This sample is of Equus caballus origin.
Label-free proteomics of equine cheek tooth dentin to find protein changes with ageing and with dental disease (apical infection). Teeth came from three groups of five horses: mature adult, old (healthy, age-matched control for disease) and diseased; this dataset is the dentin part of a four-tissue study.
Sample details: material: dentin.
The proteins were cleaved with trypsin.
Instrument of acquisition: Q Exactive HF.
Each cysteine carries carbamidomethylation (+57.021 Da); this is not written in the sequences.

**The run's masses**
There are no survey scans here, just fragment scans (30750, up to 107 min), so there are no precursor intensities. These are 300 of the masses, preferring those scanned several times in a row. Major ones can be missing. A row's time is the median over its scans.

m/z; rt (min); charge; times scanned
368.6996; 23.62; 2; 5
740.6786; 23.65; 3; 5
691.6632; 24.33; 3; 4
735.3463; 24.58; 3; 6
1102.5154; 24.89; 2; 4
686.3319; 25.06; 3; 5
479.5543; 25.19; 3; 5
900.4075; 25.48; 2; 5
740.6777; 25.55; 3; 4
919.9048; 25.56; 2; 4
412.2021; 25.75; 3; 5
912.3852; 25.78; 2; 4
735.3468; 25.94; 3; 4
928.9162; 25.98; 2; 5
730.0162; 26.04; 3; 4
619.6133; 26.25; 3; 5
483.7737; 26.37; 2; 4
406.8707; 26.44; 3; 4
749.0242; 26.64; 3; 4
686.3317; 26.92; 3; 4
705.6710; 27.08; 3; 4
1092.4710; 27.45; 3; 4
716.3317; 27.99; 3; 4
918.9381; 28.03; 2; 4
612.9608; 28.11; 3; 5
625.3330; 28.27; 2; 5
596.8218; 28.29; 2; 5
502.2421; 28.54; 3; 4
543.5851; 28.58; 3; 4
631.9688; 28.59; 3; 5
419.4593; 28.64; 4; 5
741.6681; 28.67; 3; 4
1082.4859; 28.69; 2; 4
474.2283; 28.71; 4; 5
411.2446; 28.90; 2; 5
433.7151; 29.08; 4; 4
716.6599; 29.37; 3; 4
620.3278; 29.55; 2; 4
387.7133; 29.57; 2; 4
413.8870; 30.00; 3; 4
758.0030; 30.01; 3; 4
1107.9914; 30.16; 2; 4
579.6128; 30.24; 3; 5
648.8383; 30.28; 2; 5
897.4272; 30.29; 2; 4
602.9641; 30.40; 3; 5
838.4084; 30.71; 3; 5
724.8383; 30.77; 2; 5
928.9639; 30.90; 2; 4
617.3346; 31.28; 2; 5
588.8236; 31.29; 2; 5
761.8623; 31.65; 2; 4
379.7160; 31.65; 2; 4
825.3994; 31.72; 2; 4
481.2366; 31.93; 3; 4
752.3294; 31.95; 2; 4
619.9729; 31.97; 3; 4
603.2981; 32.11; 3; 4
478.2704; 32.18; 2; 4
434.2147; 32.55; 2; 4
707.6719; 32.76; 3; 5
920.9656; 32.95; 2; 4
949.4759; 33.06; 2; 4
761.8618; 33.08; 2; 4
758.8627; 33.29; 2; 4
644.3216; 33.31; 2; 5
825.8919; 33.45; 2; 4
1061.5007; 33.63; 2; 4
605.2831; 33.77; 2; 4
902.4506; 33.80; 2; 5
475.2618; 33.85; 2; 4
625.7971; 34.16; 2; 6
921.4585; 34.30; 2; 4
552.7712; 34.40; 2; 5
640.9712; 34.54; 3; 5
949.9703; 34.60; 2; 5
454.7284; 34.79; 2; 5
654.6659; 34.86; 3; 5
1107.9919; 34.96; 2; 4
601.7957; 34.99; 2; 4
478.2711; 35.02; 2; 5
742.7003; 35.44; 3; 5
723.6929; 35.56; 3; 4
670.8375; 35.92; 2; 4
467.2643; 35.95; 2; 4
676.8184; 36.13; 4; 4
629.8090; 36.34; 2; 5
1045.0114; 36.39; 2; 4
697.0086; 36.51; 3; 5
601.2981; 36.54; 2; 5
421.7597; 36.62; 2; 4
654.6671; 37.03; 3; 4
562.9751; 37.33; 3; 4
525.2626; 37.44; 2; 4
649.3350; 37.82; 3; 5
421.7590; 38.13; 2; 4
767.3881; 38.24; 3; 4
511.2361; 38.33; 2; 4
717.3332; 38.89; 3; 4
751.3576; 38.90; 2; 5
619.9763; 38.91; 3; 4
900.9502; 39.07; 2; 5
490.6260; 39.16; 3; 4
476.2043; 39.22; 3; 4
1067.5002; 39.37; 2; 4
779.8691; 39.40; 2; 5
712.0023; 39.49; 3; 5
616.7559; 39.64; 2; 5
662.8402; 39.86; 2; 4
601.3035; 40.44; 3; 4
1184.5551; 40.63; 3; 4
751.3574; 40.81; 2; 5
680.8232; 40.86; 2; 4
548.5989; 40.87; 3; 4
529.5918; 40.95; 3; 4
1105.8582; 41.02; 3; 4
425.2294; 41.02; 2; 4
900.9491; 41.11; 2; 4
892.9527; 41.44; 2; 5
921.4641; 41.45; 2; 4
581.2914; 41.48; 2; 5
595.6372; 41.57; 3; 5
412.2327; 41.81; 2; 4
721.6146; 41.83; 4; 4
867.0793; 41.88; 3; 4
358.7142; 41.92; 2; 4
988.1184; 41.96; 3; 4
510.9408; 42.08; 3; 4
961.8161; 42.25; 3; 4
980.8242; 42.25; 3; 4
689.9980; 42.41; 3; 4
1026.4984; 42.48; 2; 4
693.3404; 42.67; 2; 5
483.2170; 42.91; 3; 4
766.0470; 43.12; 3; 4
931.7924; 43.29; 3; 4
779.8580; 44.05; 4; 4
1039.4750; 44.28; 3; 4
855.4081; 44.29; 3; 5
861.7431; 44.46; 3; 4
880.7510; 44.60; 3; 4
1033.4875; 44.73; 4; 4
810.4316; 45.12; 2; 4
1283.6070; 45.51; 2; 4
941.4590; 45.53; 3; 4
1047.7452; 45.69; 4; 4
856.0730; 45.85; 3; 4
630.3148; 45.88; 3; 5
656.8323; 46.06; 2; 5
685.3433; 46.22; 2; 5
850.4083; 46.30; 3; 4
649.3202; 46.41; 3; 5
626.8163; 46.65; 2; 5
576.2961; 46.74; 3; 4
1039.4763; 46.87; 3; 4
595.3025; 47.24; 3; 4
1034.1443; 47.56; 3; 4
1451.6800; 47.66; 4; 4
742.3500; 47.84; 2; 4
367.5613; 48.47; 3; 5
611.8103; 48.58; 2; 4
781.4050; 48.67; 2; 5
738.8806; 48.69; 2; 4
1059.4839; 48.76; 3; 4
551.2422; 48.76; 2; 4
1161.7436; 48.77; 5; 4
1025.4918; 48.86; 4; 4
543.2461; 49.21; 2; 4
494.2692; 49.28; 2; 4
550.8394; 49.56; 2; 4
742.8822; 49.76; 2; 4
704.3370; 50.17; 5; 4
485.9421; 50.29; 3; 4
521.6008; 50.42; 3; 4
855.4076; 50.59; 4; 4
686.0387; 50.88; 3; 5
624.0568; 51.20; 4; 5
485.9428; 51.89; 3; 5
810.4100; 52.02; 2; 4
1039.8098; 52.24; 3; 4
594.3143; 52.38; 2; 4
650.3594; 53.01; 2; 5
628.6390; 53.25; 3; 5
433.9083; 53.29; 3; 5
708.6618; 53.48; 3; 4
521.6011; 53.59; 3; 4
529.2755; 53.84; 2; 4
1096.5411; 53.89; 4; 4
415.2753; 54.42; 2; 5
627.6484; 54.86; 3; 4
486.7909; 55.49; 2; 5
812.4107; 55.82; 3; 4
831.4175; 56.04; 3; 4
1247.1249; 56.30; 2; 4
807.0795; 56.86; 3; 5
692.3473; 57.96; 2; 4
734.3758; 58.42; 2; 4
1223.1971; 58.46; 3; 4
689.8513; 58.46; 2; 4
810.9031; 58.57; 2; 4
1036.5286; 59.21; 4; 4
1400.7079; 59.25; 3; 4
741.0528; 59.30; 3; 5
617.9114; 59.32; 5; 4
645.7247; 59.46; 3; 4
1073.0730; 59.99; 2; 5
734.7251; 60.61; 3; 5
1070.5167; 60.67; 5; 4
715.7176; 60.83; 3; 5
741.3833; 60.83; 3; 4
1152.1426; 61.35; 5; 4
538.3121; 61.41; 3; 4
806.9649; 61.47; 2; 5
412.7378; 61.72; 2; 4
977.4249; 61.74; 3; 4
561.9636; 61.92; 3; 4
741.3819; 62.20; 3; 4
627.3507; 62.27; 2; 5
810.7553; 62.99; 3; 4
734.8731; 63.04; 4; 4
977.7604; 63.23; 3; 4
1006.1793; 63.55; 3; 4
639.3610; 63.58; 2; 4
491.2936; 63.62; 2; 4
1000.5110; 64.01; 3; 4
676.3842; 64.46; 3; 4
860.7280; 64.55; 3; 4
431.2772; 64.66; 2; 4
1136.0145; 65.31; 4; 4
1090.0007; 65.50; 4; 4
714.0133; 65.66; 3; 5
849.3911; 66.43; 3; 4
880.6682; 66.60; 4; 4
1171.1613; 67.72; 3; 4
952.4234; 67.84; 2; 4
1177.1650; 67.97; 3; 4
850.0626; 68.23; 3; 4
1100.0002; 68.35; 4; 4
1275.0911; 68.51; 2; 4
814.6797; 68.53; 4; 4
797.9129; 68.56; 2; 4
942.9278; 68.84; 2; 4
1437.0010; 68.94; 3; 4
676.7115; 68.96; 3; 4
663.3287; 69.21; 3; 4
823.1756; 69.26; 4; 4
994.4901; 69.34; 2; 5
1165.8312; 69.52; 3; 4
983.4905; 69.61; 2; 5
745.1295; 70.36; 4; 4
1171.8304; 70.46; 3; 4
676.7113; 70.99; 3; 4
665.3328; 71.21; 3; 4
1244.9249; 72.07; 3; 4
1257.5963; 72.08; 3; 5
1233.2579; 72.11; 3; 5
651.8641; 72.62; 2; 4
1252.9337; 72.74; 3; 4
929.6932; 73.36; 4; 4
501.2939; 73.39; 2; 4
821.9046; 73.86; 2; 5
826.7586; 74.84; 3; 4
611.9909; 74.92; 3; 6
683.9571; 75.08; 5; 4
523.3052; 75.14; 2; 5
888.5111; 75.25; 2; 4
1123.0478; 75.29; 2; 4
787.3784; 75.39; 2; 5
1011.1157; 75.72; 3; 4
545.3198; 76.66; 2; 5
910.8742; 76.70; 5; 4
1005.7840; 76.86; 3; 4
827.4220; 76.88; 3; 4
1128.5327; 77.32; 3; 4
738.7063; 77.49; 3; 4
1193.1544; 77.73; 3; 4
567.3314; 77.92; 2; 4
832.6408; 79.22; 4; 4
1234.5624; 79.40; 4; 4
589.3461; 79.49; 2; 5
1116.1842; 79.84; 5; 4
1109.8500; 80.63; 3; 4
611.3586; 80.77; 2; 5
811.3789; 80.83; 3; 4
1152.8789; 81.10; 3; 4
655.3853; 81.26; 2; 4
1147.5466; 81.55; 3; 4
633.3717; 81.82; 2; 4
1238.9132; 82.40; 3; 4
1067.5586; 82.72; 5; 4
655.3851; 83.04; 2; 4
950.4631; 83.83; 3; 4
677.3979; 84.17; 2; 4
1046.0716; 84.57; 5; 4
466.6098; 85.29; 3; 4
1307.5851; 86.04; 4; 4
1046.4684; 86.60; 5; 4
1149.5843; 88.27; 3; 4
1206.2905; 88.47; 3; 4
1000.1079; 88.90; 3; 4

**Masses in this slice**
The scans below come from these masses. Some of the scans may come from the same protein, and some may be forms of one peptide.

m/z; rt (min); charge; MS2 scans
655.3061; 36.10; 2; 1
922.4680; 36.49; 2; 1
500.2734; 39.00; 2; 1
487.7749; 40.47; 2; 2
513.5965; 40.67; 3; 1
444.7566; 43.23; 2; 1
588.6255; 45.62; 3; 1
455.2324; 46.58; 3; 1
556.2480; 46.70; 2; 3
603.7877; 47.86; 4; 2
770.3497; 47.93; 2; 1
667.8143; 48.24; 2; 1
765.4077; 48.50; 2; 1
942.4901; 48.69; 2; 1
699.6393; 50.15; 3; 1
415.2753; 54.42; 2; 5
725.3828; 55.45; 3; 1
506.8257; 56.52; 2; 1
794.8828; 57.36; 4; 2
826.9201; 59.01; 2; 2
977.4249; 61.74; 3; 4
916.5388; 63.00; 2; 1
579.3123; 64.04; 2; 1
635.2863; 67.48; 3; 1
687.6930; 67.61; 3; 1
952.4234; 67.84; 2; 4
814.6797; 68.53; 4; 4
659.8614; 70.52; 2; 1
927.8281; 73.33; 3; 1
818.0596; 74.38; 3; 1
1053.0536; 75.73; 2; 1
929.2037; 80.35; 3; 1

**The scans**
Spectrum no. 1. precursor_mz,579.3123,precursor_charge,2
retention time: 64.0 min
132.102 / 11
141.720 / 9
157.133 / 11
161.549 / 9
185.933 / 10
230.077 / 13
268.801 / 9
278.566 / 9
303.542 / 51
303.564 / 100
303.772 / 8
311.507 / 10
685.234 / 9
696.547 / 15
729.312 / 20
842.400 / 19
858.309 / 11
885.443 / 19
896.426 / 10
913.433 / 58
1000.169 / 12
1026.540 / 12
Marked peaks: 132.102 y1 +L, 230.077 b2 +DN, 729.312 b6, 842.400 b7 +I, 913.433 b8 +A, 885.443 a8
First choice: DNLDRDIALL (confidence 99%)

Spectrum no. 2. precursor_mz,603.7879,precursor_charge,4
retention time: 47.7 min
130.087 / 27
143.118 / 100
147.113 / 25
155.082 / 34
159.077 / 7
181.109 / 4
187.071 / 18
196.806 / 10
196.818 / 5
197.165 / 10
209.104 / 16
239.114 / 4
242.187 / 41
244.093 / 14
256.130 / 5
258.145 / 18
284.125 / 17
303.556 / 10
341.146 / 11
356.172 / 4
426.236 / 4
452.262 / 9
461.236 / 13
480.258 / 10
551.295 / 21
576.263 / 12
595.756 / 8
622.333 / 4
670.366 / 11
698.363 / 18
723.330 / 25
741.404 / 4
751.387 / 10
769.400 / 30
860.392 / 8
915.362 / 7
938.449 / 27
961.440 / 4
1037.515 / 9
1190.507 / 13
Marked peaks: 147.113 y1 +K, 461.236 y4 +NAE, 576.263 y5 +D, 723.330 y6 +F, 860.392 y7 +H, 961.440 y8 +T, 1190.507 y11 +GGD, 595.756 y11 2+, 159.077 b2 +GT, 480.258 b5 +LAH, 551.295 b6 +A, 698.363 b7 +F, 769.400 b8 +A, 130.087 y1-NH3, 258.145 y2-H2O, 751.387 b8-H2O, 452.262 a5, 670.366 a7, 741.404 a8, 244.093 int GEG, 284.125 int PGE, 341.146 int PGEG, 356.172 int HAF
First choice: GTLAHAFAPGEGLGGDTHFDNAEK (confidence 99%)

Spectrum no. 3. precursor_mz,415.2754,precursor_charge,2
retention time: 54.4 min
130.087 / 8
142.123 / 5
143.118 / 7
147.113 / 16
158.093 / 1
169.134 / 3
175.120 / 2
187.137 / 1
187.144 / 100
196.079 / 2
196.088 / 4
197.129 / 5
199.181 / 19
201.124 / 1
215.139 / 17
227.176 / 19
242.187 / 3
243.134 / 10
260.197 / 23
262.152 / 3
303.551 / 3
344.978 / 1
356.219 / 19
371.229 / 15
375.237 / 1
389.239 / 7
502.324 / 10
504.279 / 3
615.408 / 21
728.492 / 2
Marked peaks: 147.113 y1 +K, 260.197 y2 +L, 389.239 y3 +Q[Deamidated], 502.324 y4 +L, 615.408 y5 +L, 215.139 b2 +LT, 130.087 y1-NH3, 242.187 y2-H2O, 371.229 y3-H2O, 197.129 b2-H2O, 187.144 a2, 199.181 int LL-CO, 227.176 int LL, 243.134 int LQ[Deamidated], 356.219 int LLQ[Deamidated]
First choice: LTLLQ[Deamidated]LK (confidence 45%); ITILQ[Deamidated]LK (confidence 45%); ITIEILK (confidence 5%)

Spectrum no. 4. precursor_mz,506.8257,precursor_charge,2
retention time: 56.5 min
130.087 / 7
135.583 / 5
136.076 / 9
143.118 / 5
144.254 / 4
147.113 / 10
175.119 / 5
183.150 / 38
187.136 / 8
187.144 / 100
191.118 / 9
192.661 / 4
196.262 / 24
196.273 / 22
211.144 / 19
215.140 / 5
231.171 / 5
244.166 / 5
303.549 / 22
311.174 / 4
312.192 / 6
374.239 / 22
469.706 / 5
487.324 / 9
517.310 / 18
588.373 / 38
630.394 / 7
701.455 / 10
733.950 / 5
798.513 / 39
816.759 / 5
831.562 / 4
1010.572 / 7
Marked peaks: 147.113 y1 +K, 374.239 y4 +GGL, 487.324 y5 +L, 244.166 y5 2+, 588.373 y6 +T, 701.455 y7 +L, 798.513 y8 +P, 215.140 b2 +TL, 312.192 b3 +P, 130.087 y1-NH3, 187.144 a2, 183.150 int LP-CO, 211.144 int LP
First choice: TLPLTLGGLK (confidence 99%)

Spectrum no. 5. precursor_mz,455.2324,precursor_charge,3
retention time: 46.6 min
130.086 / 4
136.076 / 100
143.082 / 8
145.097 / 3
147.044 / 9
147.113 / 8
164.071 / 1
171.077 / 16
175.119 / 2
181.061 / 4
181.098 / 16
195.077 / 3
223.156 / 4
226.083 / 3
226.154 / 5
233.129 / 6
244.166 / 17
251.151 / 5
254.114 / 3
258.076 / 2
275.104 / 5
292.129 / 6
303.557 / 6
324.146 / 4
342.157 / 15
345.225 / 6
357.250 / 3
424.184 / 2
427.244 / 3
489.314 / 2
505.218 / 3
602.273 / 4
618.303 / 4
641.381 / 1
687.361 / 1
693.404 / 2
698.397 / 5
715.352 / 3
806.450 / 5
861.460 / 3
Marked peaks: 147.113 y1 +K, 244.166 y2 +P, 357.250 y3 +L, 641.381 y5 +FH, 698.397 y6 +G, 861.460 y7 +Y, 292.129 b2 +YQ, 130.086 y1-NH3, 226.154 y2-H2O, 275.104 b2-NH3, 223.156 int HL-CO, 251.151 int HL, 342.157 int GFH, 505.218 int YGFH, 602.273 int PYGFH, 715.352 int PYGFHL, 136.076 imm(Y)
First choice: YQNPYGFHLPK (confidence 99%)

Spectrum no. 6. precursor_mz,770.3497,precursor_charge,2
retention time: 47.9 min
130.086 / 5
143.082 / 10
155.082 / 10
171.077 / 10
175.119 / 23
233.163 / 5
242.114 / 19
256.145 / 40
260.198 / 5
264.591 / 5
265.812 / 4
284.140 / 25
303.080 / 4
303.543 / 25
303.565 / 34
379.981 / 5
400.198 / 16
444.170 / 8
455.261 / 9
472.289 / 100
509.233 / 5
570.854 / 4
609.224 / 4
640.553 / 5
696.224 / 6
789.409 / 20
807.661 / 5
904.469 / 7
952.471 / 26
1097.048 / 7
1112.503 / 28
Marked peaks: 175.119 y1 +R, 472.289 y4 +PTV, 789.409 y7 +TTD, 952.471 y8 +Y, 1112.503 y9 +C, 242.114 b3 +SGP, 455.261 y4-NH3, 155.082 int GP, 256.145 int PW-CO, 284.140 int PW, 444.170 int PWC
First choice: SGPWCYTTDPTVR (confidence 99%)

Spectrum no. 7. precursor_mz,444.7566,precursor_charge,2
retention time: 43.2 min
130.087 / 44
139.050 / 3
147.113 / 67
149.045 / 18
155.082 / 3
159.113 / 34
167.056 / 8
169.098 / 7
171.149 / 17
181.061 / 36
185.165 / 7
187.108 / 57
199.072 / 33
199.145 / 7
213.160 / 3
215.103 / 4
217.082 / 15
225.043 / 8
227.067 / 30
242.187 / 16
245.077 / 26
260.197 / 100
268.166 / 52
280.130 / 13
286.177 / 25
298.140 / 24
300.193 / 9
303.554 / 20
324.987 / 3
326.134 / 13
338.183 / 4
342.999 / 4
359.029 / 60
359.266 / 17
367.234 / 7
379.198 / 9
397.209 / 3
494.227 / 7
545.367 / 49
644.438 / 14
Marked peaks: 147.113 y1 +K, 260.197 y2 +L, 359.266 y3 +V, 545.367 y5 +VS, 644.438 y6 +V, 245.077 b2 +ED, 130.087 y1-NH3, 242.187 y2-H2O, 227.067 b2-H2O, 326.134 b3-H2O, 217.082 a2, 159.113 int VS-CO, 169.098 int VS-H2O, 171.149 int VV-CO, 185.165 int VL-CO, 187.108 int VS, 199.145 int VV, 213.160 int VL, 215.103 int DV, 268.166 int VVS-H2O, 286.177 int VVS, 300.193 int SVL
First choice: EDVVSVLK (confidence 99%)

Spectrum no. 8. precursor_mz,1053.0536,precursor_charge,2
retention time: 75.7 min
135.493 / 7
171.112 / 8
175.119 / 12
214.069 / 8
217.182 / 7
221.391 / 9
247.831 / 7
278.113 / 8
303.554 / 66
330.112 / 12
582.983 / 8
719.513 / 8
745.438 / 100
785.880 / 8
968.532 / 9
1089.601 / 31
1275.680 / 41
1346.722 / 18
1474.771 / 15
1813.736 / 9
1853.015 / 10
Marked peaks: 175.119 y1 +R, 745.438 y6, 1089.601 y10, 1275.680 y11 +W, 1346.722 y12 +A, 1474.771 y13 +Q, 171.112 b2 +AV
First choice: AVEM[Oxidation]ALQAWSSAVPLNFVR (confidence 90%)

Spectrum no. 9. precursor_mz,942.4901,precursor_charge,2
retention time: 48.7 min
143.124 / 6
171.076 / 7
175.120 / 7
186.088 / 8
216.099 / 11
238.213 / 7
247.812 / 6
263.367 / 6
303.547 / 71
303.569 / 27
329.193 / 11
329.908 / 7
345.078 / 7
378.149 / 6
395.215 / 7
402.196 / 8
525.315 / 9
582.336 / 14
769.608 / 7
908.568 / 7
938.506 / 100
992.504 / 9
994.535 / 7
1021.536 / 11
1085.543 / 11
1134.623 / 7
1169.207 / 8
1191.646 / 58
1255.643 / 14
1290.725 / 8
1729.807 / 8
Marked peaks: 175.120 y1 +R, 329.193 y3 +GP, 525.315 y5 +PV, 582.336 y6 +G, 938.506 y10, 1085.543 y11 +M[Oxidation], 1255.643 y13 +GL, 402.196 b5, 1134.623 y12-CH4SO, 1191.646 y13-CH4SO, 1290.725 y14-CH4SO
First choice: SGLGSQVGLM[Oxidation]P[Oxidation]GSVGPVGPR (confidence 35%); another sequence or form (confidence 65%)

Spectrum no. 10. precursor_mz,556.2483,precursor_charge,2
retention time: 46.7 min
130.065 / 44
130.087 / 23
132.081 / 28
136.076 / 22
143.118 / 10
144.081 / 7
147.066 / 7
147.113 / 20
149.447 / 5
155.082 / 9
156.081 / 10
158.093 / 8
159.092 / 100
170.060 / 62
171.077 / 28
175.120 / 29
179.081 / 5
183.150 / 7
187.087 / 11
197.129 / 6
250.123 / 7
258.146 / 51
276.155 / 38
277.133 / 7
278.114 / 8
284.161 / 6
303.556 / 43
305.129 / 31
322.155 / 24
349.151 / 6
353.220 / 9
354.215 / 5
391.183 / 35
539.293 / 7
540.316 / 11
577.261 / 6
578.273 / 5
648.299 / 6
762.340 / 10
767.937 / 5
Marked peaks: 147.113 y1 +K, 276.155 y2 +E, 391.183 y3 +N[Deamidated], 577.261 y4 +W, 648.299 y5 +A, 762.340 y6 +N, 130.087 y1-NH3, 258.146 y2-H2O, 322.155 a2, 278.114 int YN, 349.151 int YNA, 136.076 imm(Y), 159.092 imm(W)
First choice: WYNAWN[Deamidated]EK (confidence 99%)

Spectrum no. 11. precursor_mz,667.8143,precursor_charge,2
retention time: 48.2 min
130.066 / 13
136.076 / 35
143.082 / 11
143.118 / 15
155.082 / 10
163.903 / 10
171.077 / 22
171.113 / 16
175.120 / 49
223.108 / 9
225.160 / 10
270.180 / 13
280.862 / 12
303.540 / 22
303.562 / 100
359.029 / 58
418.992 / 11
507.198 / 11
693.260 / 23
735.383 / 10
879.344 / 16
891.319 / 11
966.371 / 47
Marked peaks: 175.120 y1 +R, 507.198 y4 +GCD, 693.260 y6 +GE, 879.344 y7 +W, 966.371 y8 +S, 171.113 b2 +IG, 270.180 b3 +V, 143.118 a2
First choice: IGVVSWGEGCDR (confidence 99%)

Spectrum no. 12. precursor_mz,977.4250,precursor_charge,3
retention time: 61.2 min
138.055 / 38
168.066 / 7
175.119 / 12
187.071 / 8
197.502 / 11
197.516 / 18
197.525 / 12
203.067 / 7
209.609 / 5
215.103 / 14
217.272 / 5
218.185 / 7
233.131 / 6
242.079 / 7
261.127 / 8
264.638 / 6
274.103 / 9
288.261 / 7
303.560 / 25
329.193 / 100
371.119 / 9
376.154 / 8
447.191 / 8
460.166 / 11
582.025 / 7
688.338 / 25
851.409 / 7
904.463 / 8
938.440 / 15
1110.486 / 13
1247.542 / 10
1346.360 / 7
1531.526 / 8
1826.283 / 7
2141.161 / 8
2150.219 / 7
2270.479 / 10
Marked peaks: 175.119 y1 +R, 329.193 y3 +GP, 688.338 y6 +PFD, 851.409 y7 +Y, 938.440 y8 +S, 1110.486 y10 +GD, 1247.542 y11 +H, 215.103 b2 +VD, 187.071 int GE, 203.067 int DS, 233.131 int IM[Oxidation]-CO, 261.127 int IM[Oxidation], 274.103 int SGE, 376.154 int DIM[Oxidation], 447.191 int ADIM[Oxidation]
First choice: VDSGEADIM[Oxidation]ISFETGDHGDSYPFDGPR (confidence 90%)

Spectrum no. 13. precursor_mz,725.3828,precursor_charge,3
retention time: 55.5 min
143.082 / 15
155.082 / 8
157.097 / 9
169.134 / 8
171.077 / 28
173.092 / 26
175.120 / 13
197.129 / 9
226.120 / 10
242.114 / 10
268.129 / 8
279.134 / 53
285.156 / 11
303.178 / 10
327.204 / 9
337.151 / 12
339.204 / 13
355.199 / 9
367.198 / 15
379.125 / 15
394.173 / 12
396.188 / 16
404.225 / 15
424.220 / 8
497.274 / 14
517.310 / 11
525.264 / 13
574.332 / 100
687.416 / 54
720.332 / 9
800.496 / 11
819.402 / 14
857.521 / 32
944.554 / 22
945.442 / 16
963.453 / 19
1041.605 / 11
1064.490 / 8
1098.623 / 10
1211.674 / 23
Marked peaks: 175.120 y1 +R, 303.178 y3 +GA, 404.225 y4 +T, 517.310 y5 +I, 574.332 y6 +G, 687.416 y7 +I, 800.496 y8 +L, 857.521 y9 +G, 944.554 y10 +S, 1041.605 y11 +P, 1098.623 y12 +G, 1211.674 y13 +P[Oxidation], 963.453 b11, 394.173 b5-H2O, 945.442 b11-H2O, 143.082 int P[Oxidation]G-CO, 155.082 int GP, 157.097 int GV, 171.077 int P[Oxidation]G, 226.120 int PQ, 242.114 int GPS, 268.129 int P[Oxidation]GP, 355.199 int PSGL, 367.198 int PP[Oxidation]GV, 396.188 int P[Oxidation]GPQ, 525.264 int P[Oxidation]GPSGL
First choice: GSP[Oxidation]GPQGPP[Oxidation]GVP[Oxidation]GPSGLIGITGAR (confidence 50%); GSPGP[Oxidation]QGPP[Oxidation]GVP[Oxidation]GPSGLIGITGAR (confidence 10%); GSPGPQGP[Oxidation]P[Oxidation]GVP[Oxidation]GPSGLIGITGAR (confidence 10%); another sequence or form (confidence 30%)
Too few site-determining ions to place the modification firmly.

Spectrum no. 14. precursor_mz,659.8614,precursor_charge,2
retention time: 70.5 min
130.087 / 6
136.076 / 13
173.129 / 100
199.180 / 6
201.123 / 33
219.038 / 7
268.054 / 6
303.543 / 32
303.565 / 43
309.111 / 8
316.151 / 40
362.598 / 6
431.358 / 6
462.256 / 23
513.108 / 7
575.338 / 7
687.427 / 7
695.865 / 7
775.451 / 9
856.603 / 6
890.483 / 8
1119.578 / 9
Marked peaks: 462.256 y4, 575.338 y5 +I, 775.451 y7 +SI, 890.483 y8 +D, 201.123 b2 +SL, 316.151 b3 +D, 130.087 y1-NH3, 173.129 a2
First choice: SLDLDSIISEVK (confidence 99%)

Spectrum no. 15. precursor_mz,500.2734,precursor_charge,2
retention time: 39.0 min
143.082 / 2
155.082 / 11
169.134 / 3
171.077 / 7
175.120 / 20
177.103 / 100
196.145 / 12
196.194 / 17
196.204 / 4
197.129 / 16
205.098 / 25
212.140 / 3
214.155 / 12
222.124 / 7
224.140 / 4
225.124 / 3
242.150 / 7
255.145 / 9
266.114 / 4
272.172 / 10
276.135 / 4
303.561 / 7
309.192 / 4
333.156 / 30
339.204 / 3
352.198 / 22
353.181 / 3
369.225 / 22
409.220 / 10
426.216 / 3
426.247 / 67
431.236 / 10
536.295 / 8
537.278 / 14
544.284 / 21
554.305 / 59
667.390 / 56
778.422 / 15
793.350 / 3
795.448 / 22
Marked peaks: 175.120 y1 +R, 272.172 y2 +P, 369.225 y3 +P, 426.247 y4 +G, 554.305 y5 +Q, 667.390 y6 +I, 795.448 y7 +Q, 205.098 b2 +GF, 333.156 b3 +Q, 255.145 y2-NH3, 352.198 y3-NH3, 409.220 y4-NH3, 537.278 y5-NH3, 778.422 y7-NH3, 177.103 a2, 155.082 int GP, 214.155 int QI-CO, 242.150 int QI, 276.135 int FQ
First choice: GFQIQGPPR (confidence 99%)

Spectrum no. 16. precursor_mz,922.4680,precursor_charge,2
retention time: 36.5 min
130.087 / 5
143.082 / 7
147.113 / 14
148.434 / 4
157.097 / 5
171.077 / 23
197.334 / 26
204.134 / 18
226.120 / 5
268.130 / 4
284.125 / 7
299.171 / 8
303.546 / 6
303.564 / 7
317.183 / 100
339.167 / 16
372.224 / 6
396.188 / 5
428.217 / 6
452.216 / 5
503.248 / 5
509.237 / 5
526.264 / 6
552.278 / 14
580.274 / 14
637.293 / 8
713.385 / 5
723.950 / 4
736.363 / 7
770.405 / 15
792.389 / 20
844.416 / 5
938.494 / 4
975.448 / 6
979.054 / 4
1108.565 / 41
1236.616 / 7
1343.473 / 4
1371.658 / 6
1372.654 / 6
Marked peaks: 147.113 y1 +K, 204.134 y2 +G, 317.183 y3 +P[Oxidation], 503.248 y5 +GE, 713.385 y7 +PL, 770.405 y8 +G, 938.494 y10 +PA, 1108.565 y12 +P[Oxidation]G, 1236.616 y14 +GA, 844.416 y19 2+, 157.097 b2 +VG, 736.363 b9, 130.087 y1-NH3, 299.171 y3-H2O, 428.217 y4-H2O, 143.082 int GP[Oxidation]-CO, 171.077 int GP[Oxidation], 226.120 int GPA, 268.130 int P[Oxidation]GP, 284.125 int GP[Oxidation]P[Oxidation], 339.167 int P[Oxidation]GPA, 396.188 int P[Oxidation]GPAG, 452.216 int P[Oxidation]P[Oxidation]GPA, 509.237 int P[Oxidation]P[Oxidation]GPAG
First choice: VGP[Oxidation]P[Oxidation]GPAGAP[Oxidation]GPAGPLGEP[Oxidation]GK (confidence 35%); VGPP[Oxidation]GP[Oxidation]AGAP[Oxidation]GPAGPLGEP[Oxidation]GK (confidence 35%); another sequence or form (confidence 30%)
Too few site-determining ions to place the modification firmly.

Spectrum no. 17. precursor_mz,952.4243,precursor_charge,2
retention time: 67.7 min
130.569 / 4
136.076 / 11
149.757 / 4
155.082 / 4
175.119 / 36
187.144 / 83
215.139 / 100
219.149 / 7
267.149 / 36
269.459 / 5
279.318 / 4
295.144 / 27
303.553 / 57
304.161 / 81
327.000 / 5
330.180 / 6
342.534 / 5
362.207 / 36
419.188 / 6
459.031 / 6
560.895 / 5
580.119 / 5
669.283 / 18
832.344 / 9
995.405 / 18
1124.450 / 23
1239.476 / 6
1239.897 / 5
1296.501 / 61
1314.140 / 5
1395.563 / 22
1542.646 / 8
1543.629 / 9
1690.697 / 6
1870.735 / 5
Marked peaks: 175.119 y1 +R, 304.161 y2 +E, 419.188 y3 +D, 669.283 y5 +SY, 832.344 y6 +Y, 995.405 y7 +Y, 1124.450 y8 +E, 1239.476 y9 +D, 1296.501 y10 +G, 1395.563 y11 +V, 1542.646 y12 +F, 215.139 b2 +TL, 362.207 b3 +F, 187.144 a2, 267.149 int FF-CO, 295.144 int FF, 136.076 imm(Y)
First choice: TLFFVGDEYYSYDER (confidence 99%)

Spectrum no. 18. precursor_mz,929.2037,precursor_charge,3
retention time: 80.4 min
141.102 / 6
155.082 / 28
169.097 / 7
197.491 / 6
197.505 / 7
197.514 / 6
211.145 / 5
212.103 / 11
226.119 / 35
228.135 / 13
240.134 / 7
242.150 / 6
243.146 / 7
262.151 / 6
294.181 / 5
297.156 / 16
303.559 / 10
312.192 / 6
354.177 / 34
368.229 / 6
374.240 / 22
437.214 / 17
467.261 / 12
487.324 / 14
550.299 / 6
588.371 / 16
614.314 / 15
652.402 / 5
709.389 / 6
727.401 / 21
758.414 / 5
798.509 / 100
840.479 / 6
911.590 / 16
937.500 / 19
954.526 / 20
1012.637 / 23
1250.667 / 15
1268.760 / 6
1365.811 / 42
Against scan 4, the neutral mass is about 1772.95 Da heavier. Recurring here: that scan's y4, y5, y6 and y8.
Marked peaks: 374.240 y4, 487.324 y5 +L, 588.371 y6 +T, 798.509 y8 +PL, 911.590 y9 +L, 1012.637 y10 +T, 1268.760 y13 +GAQ, 1365.811 y14 +P, 614.314 b6, 727.401 b7 +L, 840.479 b8 +L, 954.526 b9 +N, 1250.667 b13, 240.134 b3-H2O, 709.389 b7-H2O, 937.500 b9-NH3, 141.102 int PA-CO, 155.082 int PG, 169.097 int PA, 211.145 int LP, 212.103 int NP, 226.119 int APG, 228.135 int LN, 242.150 int LQ, 294.181 int TLP-H2O, 297.156 int PAAG, 312.192 int TLP, 354.177 int NPAA, 467.261 int PAAGVA
First choice: LGSDLQLLNPAAGVAPGAQTLPLTLGGLK (confidence 90%)

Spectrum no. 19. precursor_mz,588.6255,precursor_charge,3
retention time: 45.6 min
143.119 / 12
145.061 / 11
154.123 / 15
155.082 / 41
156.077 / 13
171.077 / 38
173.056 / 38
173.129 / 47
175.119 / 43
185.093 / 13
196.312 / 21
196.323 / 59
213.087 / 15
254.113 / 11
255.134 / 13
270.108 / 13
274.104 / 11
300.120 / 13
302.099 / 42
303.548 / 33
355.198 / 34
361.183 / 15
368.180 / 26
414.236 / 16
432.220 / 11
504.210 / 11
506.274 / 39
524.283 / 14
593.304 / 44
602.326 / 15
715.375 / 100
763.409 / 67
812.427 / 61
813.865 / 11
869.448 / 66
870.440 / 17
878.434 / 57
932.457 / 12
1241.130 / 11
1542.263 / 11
Marked peaks: 175.119 y1 +R, 361.183 y3 +GE, 432.220 y4 +A, 602.326 y6 +GL, 715.375 y7 +P[Oxidation], 812.427 y8 +P, 869.448 y9 +G, 173.056 b2 +DG, 302.099 b3 +E, 524.283 y11-H2O 2+, 145.061 a2, 274.104 a3, 355.198 int P[Oxidation]GLA
First choice: DGEVGPSGPVGPP[Oxidation]GLAGER (confidence 75%); another sequence or form (confidence 25%)

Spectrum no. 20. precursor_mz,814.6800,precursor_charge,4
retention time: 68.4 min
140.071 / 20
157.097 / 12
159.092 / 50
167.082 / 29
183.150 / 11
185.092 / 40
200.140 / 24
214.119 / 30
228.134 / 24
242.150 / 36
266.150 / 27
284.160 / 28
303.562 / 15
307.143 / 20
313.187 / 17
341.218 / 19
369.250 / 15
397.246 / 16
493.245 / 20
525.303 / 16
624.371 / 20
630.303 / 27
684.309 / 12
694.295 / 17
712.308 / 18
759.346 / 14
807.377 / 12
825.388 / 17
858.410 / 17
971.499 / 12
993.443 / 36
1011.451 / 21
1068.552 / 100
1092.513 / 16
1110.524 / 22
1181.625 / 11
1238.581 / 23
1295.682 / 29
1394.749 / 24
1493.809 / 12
Marked peaks: 307.143 y2 +CK, 493.245 y4 +SV, 630.303 y5 +H, 759.346 y6 +E, 858.410 y7 +V, 971.499 y8 +I, 1068.552 y9 +P, 1181.625 y10 +L, 1295.682 y11 +N, 1394.749 y12 +V, 1493.809 y13 +V, 712.308 b6, 825.388 b7 +I, 1011.451 b9 +GE, 1110.524 b10 +V, 1238.581 b11 +Q, 694.295 b6-H2O, 807.377 b7-H2O, 993.443 b9-H2O, 1092.513 b10-H2O, 684.309 a6, 157.097 int PS-CO, 167.082 int PS-H2O, 185.092 int PS, 200.140 int VQ-CO, 214.119 int VN, 228.134 int VQ, 242.150 int LQ, 266.150 int PSV-H2O, 284.160 int PSV, 313.187 int VVN, 341.218 int VLQ, 397.246 int PSVL, 525.303 int PSVLQ, 624.371 int PSVLQV, 159.092 imm(W)
First choice: ETWTGHIGEVQPSVLQVVNLPIVEHSVCK (confidence 99%)

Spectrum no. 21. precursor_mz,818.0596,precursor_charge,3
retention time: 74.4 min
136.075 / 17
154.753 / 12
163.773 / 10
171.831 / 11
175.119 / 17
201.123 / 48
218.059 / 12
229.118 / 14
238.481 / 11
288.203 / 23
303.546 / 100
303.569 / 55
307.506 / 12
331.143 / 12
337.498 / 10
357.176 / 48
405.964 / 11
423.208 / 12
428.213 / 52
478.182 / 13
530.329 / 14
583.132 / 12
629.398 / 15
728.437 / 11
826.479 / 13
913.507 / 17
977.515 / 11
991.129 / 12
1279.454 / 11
Marked peaks: 175.119 y1 +R, 288.203 y2 +L, 530.329 y4 +LE, 629.398 y5 +V, 977.515 y8 +SNM[Oxidation], 229.118 b2 +DL, 357.176 b3 +Q, 428.213 b4 +A, 826.479 y7-CH4SO, 913.507 y8-CH4SO, 201.123 a2, 331.143 int ICG
First choice: DLQAICGISCDELSNM[Oxidation]VLELR (confidence 90%)

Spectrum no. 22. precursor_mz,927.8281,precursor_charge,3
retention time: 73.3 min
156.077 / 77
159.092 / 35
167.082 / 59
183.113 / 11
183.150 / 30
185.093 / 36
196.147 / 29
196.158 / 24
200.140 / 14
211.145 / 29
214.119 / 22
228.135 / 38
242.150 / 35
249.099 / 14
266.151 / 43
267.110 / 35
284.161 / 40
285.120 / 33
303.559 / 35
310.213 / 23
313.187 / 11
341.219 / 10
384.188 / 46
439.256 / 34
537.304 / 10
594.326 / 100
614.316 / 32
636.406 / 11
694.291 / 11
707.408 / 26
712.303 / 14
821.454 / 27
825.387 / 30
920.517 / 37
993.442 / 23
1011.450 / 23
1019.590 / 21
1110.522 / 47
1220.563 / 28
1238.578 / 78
Compared with scan 20, the neutral mass is about 474.23 Da lighter. Shared peaks include scan 20's b6, b7, b9, b10 and b11. Shifted by that mass: that scan's y5 to 156.077 (y1 here), y6 to 285.120 (y2 here), y7 to 384.188 (y3 here), y9 to 594.326 (y5 here), y10 to 707.408 (y6 here).
Marked peaks: 156.077 y1 +H, 285.120 y2 +E, 384.188 y3 +V, 594.326 y5 +PI, 707.408 y6 +L, 821.454 y7 +N, 920.517 y8 +V, 1019.590 y9 +V, 712.303 b6, 825.387 b7 +I, 1011.450 b9 +GE, 1110.522 b10 +V, 1238.578 b11 +Q, 267.110 y2-H2O, 694.291 b6-H2O, 993.442 b9-H2O, 1220.563 b11-H2O, 167.082 int PS-H2O, 183.150 int LP-CO, 185.093 int PS, 200.140 int VQ-CO, 211.145 int LP, 214.119 int VN, 228.135 int VQ, 242.150 int LQ, 266.151 int PSV-H2O, 284.161 int PSV, 310.213 int PIV, 313.187 int VVN, 341.219 int VLQ, 439.256 int PIVE, 159.092 imm(W)
First choice: ETWTGHIGEVQPSVLQVVNLPIVEH (confidence 99%)

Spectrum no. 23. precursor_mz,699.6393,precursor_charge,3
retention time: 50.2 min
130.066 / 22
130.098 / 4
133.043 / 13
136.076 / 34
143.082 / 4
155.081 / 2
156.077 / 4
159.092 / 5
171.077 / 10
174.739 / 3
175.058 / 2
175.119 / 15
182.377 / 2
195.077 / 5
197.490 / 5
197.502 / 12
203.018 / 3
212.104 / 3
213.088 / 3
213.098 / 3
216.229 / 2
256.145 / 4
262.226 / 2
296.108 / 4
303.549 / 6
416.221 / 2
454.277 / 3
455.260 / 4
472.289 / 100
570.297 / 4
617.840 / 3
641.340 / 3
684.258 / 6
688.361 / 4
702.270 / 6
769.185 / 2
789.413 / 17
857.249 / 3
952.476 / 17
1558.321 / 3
Relative to scan 6, the neutral mass is about 557.21 Da heavier. Shared peaks include scan 6's y1, y4, y7 and y8.
Marked peaks: 175.119 y1 +R, 472.289 y4 +PTV, 688.361 y6 +TD, 789.413 y7 +T, 952.476 y8 +Y, 212.104 b2 +NP, 702.270 b8, 454.277 y4-H2O, 455.260 y4-NH3, 195.077 b2-NH3, 684.258 b8-H2O, 155.081 int GP, 213.088 int PD, 133.043 imm(C(cam)), 136.076 imm(Y), 159.092 imm(W)
First choice: NPDGSSSGPWCYTTDPTVR (confidence 90%)

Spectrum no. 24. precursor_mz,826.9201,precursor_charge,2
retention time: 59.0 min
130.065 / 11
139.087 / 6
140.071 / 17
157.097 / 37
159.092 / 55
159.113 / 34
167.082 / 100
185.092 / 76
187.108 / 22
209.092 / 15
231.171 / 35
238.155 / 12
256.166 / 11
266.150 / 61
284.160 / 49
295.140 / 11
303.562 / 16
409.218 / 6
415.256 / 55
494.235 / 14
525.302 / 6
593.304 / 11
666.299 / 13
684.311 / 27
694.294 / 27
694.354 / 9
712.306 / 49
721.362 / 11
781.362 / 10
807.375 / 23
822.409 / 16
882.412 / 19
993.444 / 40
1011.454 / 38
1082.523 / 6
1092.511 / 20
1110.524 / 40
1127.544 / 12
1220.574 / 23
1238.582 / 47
Relative to scan 22, this peptide measures about 1128.64 Da lighter. The peaks in common include scan 22's b6, b9, b10 and b11.
Marked peaks: 231.171 y2 +VL, 415.256 y4 +PS, 712.306 b6, 882.412 b8 +IG, 1011.454 b9 +E, 1110.524 b10 +V, 1238.582 b11 +Q, 525.302 y5-H2O, 694.294 b6-H2O, 807.375 b7-H2O, 993.444 b9-H2O, 1092.511 b10-H2O, 1220.574 b11-H2O, 684.311 a6, 1082.523 a10, 157.097 int PS-CO, 159.113 int SV-CO, 167.082 int PS-H2O, 185.092 int PS, 187.108 int SV, 266.150 int PSV-H2O, 284.160 int PSV, 409.218 int TGHI, 159.092 imm(W)
First choice: ETWTGHIGEVQPSVL (confidence 90%)

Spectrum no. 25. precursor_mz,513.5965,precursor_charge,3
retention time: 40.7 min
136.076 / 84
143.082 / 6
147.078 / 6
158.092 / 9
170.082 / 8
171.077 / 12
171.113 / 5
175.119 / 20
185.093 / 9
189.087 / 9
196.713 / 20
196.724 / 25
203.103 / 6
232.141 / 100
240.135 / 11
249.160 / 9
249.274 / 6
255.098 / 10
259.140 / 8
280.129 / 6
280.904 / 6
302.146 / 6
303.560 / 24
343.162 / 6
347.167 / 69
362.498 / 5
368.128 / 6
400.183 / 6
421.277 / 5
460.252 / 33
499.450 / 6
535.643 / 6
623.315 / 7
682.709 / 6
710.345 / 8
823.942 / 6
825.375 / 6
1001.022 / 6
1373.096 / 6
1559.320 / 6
Marked peaks: 175.119 y1 +R, 232.141 y2 +G, 347.167 y3 +D, 460.252 y4 +I, 623.315 y5 +Y, 710.345 y6 +S, 825.375 y7 +D, 158.092 y1-NH3, 203.103 a2, 136.076 imm(Y)
First choice: TEKELLDSYIDGR (confidence 99%)

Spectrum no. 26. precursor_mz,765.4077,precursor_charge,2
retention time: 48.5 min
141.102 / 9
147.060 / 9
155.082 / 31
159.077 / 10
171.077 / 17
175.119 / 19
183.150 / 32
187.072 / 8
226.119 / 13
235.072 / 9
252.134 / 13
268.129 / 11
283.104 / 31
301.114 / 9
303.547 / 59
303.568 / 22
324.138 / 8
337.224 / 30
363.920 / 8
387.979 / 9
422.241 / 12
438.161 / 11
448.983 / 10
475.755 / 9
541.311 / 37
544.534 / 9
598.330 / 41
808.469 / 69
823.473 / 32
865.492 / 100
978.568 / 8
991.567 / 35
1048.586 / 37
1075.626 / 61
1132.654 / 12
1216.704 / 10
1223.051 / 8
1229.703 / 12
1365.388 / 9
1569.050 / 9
Marked peaks: 175.119 y1 +R, 541.311 y5, 598.330 y6 +G, 808.469 y8 +PI, 865.492 y9 +G, 978.568 y10 +L, 1075.626 y11 +P, 1132.654 y12 +G, 1229.703 y13 +P, 187.072 b2 +EG, 301.114 b3 +N, 283.104 b3-H2O, 438.161 b5-NH3, 159.077 a2, 155.082 int PG, 171.077 int P[Oxidation]G, 252.134 int PGP, 268.129 int GPP[Oxidation], 422.241 int PGPLG
First choice: EGNPGPLGPIGPP[Oxidation]GVR (confidence 70%); another sequence or form (confidence 30%)

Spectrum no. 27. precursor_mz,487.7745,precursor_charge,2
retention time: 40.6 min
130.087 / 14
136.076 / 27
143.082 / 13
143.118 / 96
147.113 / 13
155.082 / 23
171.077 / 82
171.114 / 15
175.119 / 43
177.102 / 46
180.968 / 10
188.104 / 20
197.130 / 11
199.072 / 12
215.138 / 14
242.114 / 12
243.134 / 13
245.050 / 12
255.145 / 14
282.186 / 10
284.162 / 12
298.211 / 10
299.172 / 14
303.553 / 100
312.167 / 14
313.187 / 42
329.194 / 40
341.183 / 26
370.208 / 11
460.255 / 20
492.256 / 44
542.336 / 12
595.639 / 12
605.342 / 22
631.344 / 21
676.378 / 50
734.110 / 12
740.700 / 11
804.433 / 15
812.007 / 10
Marked peaks: 175.119 y1 +R, 329.194 y3 +GP, 492.256 y4 +Y, 605.342 y5 +L, 676.378 y6 +A, 804.433 y7 +Q, 171.114 b2 +GI, 299.172 b3 +Q, 370.208 b4 +A, 255.145 y2-NH3, 312.167 y3-NH3, 143.118 a2, 155.082 int GP, 313.187 int IQA, 136.076 imm(Y)
First choice: GIQALYGPR (confidence 99%)

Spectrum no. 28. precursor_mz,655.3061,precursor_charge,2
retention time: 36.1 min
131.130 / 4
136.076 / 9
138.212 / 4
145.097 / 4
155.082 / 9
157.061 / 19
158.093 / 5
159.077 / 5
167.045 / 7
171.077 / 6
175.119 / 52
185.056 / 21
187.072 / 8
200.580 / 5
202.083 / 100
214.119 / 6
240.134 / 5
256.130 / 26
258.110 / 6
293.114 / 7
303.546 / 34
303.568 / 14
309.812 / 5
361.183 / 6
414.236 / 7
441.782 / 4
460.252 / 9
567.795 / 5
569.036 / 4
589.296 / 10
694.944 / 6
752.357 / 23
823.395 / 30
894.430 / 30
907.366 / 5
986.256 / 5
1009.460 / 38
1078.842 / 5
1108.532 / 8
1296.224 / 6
Marked peaks: 175.119 y1 +R, 361.183 y3 +AD, 460.252 y4 +V, 589.296 y5 +E, 752.357 y6 +Y, 823.395 y7 +A, 894.430 y8 +A, 1009.460 y9 +D, 1108.532 y10 +V, 202.083 b2 +SN, 158.093 y1-NH3, 185.056 b2-NH3, 159.077 int DA-CO, 187.072 int DA, 214.119 int NV, 258.110 int DAA, 293.114 int YE, 136.076 imm(Y)
First choice: SNVDAAYEVADR (confidence 99%)

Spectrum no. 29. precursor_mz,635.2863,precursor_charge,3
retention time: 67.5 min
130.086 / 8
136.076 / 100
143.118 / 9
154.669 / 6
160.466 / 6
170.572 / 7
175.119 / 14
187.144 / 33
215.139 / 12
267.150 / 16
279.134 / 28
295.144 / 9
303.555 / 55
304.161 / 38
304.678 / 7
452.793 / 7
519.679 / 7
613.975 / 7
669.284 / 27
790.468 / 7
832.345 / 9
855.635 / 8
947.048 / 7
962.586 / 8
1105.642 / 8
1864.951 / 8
The same neutral mass as scan 17, at another charge and at about the same time. Recurring here: scan 17's b2, y1, y2, y5 and y6.
Marked peaks: 175.119 y1 +R, 304.161 y2 +E, 669.284 y5 +SYD, 832.345 y6 +Y, 215.139 b2 +TL, 187.144 a2, 267.150 int FF-CO, 295.144 int FF, 136.076 imm(Y)
First choice: TLFFVGDEYYSYDER (confidence 90%)

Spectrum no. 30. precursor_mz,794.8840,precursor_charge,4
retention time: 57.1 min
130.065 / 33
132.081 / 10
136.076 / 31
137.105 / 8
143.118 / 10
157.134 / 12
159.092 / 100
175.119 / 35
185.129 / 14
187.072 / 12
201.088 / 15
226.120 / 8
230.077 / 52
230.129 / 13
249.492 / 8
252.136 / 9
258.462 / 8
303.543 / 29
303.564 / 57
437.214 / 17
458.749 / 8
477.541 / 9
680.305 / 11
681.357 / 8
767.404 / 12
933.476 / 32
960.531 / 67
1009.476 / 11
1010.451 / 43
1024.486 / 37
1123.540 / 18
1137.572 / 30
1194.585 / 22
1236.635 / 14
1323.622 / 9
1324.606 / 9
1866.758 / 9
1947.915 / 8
Marked peaks: 175.119 y1 +R, 437.214 y3 +FN[Deamidated], 680.305 y5 +QD, 1010.451 y8 +SKD, 1123.540 y9 +L, 1194.585 y10 +A, 1323.622 y11 +E, 185.129 b2 +LA, 767.404 b8, 1024.486 b10 +PC, 1137.572 b11 +L, 1236.635 b12 +V, 157.134 a2, 187.072 int DA, 201.088 int AE, 159.092 imm(W)
First choice: LAVTTHGSPCLVWASSDAEALSKDQDFN[Deamidated]R (confidence 90%)

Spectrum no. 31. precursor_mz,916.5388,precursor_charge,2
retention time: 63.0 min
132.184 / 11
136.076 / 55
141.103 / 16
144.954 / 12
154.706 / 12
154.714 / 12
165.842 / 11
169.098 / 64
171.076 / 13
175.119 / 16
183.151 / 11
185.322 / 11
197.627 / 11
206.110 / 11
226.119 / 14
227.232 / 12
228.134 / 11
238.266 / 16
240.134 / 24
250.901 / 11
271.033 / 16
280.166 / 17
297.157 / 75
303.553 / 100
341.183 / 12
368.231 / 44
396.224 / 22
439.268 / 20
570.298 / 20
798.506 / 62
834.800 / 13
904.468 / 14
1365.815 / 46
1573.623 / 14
Marked peaks: 798.506 y8, 1365.815 y14, 169.098 b2 +PA, 240.134 b3 +A, 297.157 b4 +G, 396.224 b5 +V, 141.103 a2, 368.231 a5, 226.119 int APG, 228.134 int AGV
First choice: PAAGVAPGAQTLPLTLGGLK (confidence 90%)

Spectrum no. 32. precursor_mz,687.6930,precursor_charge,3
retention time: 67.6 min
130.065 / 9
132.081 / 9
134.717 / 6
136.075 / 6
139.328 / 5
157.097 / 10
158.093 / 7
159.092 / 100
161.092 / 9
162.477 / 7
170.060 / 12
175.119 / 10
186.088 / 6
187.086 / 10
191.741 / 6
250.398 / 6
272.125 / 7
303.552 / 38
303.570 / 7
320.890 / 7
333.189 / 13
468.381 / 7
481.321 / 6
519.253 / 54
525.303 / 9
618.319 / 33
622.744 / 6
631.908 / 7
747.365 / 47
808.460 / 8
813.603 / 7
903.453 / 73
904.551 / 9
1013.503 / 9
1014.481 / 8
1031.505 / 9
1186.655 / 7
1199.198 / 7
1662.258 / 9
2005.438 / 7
Marked peaks: 175.119 y1 +R, 333.189 y3 +AS, 519.253 y5 +GE, 747.365 y7 +EV, 903.453 y9 +GV, 1031.505 y10 +Q, 618.319 b7, 158.093 y1-NH3, 1013.503 y10-H2O, 1014.481 y10-NH3, 272.125 b3-H2O, 161.092 a2, 157.097 int GV, 186.088 int QG, 159.092 imm(W)
First choice: TSTASGLLLWQGVEVGEASR (confidence 90%)

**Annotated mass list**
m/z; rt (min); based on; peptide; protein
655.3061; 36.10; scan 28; SNVDAAYEVADR; MMP20
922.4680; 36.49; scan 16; VGP[Oxidation]P[Oxidation]GPAGAP[Oxidation]GPAGPLGEP[Oxidation]GK (only a guess); COL5A2, if the peptide is right
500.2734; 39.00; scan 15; GFQIQGPPR; MMP20
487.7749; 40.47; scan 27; GIQALYGPR; MMP20
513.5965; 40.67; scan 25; TEKELLDSYIDGR; Prothrombin (F7BFJ1)
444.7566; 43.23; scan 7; EDVVSVLK; MMP20
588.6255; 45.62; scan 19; DGEVGPSGPVGPP[Oxidation]GLAGER (uncertain); COL5A2, if the peptide is right
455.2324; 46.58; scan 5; YQNPYGFHLPK; MMP20
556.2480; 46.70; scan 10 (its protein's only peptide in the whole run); WYNAWN[Deamidated]EK; C-X-C motif chemokine 14 (A0A3Q2I5C4) (rests on one peptide)
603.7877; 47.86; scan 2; GTLAHAFAPGEGLGGDTHFDNAEK; MMP20
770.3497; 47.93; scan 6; SGPWCYTTDPTVR; Prothrombin (F7BFJ1)
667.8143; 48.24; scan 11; IGVVSWGEGCDR; Prothrombin (F7BFJ1)
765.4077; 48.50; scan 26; EGNPGPLGPIGPP[Oxidation]GVR (uncertain); COL5A2, if the peptide is right
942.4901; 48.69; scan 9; SGLGSQVGLM[Oxidation]P[Oxidation]GSVGPVGPR (only a guess); COL5A2, if the peptide is right
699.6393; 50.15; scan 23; NPDGSSSGPWCYTTDPTVR; Prothrombin (F7BFJ1)
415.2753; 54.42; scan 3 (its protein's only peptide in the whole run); LTLLQ[Deamidated]LK (I or L uncertain); PLBD2 (rests on one peptide)
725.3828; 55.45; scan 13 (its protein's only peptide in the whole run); GSP[Oxidation]GPQGPP[Oxidation]GVP[Oxidation]GPSGLIGITGAR (only a guess); COL3A1, if the peptide is right (rests on one peptide)
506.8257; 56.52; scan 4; TLPLTLGGLK; AMTN
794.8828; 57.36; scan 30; LAVTTHGSPCLVWASSDAEALSKDQDFN[Deamidated]R; Prothrombin (F7BFJ1)
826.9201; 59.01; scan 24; ETWTGHIGEVQPSVL; Prothrombin (F7BFJ1)
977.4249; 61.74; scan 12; VDSGEADIM[Oxidation]ISFETGDHGDSYPFDGPR; MMP20
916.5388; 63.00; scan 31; PAAGVAPGAQTLPLTLGGLK; AMTN
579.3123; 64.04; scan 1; DNLDRDIALL; Prothrombin (F7BFJ1)
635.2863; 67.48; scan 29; TLFFVGDEYYSYDER; MMP20
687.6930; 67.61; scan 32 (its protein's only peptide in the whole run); TSTASGLLLWQGVEVGEASR; HSPG2 (rests on one peptide)
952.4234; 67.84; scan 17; TLFFVGDEYYSYDER; MMP20
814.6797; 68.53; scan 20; ETWTGHIGEVQPSVLQVVNLPIVEHSVCK; Prothrombin (F7BFJ1)
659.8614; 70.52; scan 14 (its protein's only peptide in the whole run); SLDLDSIISEVK; KRT79 (or a close relative) (rests on one peptide)
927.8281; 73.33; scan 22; ETWTGHIGEVQPSVLQVVNLPIVEH; Prothrombin (F7BFJ1)
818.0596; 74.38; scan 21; DLQAICGISCDELSNM[Oxidation]VLELR; THBS1
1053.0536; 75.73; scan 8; AVEM[Oxidation]ALQAWSSAVPLNFVR; MMP20
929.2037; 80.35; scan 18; LGSDLQLLNPAAGVAPGAQTLPLTLGGLK; AMTN

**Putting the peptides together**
- Scans 1, 6, 11, 20, 22, 23, 24, 25 and 30: 9 peptides of Prothrombin (F2, F7BFJ1). These scans cover residues 160-178, 225-253, 351-363, 457-466, 509-537 and 585-596 of its 622 residues.
- Scans 2, 5, 7, 8, 12, 15, 17, 27, 28 and 29: 9 peptides of Matrix metallopeptidase 20 (MMP20, F7BFH0). These scans cover residues 141-210, 250-260, 265-273, 345-356, 372-380, 406-420 and 469-476 of its 483 residues.
- Scans 4, 18 and 31: 3 peptides of Amelotin (AMTN, A0A9L0SF46). These scans cover residues 62-90 of its 210 residues.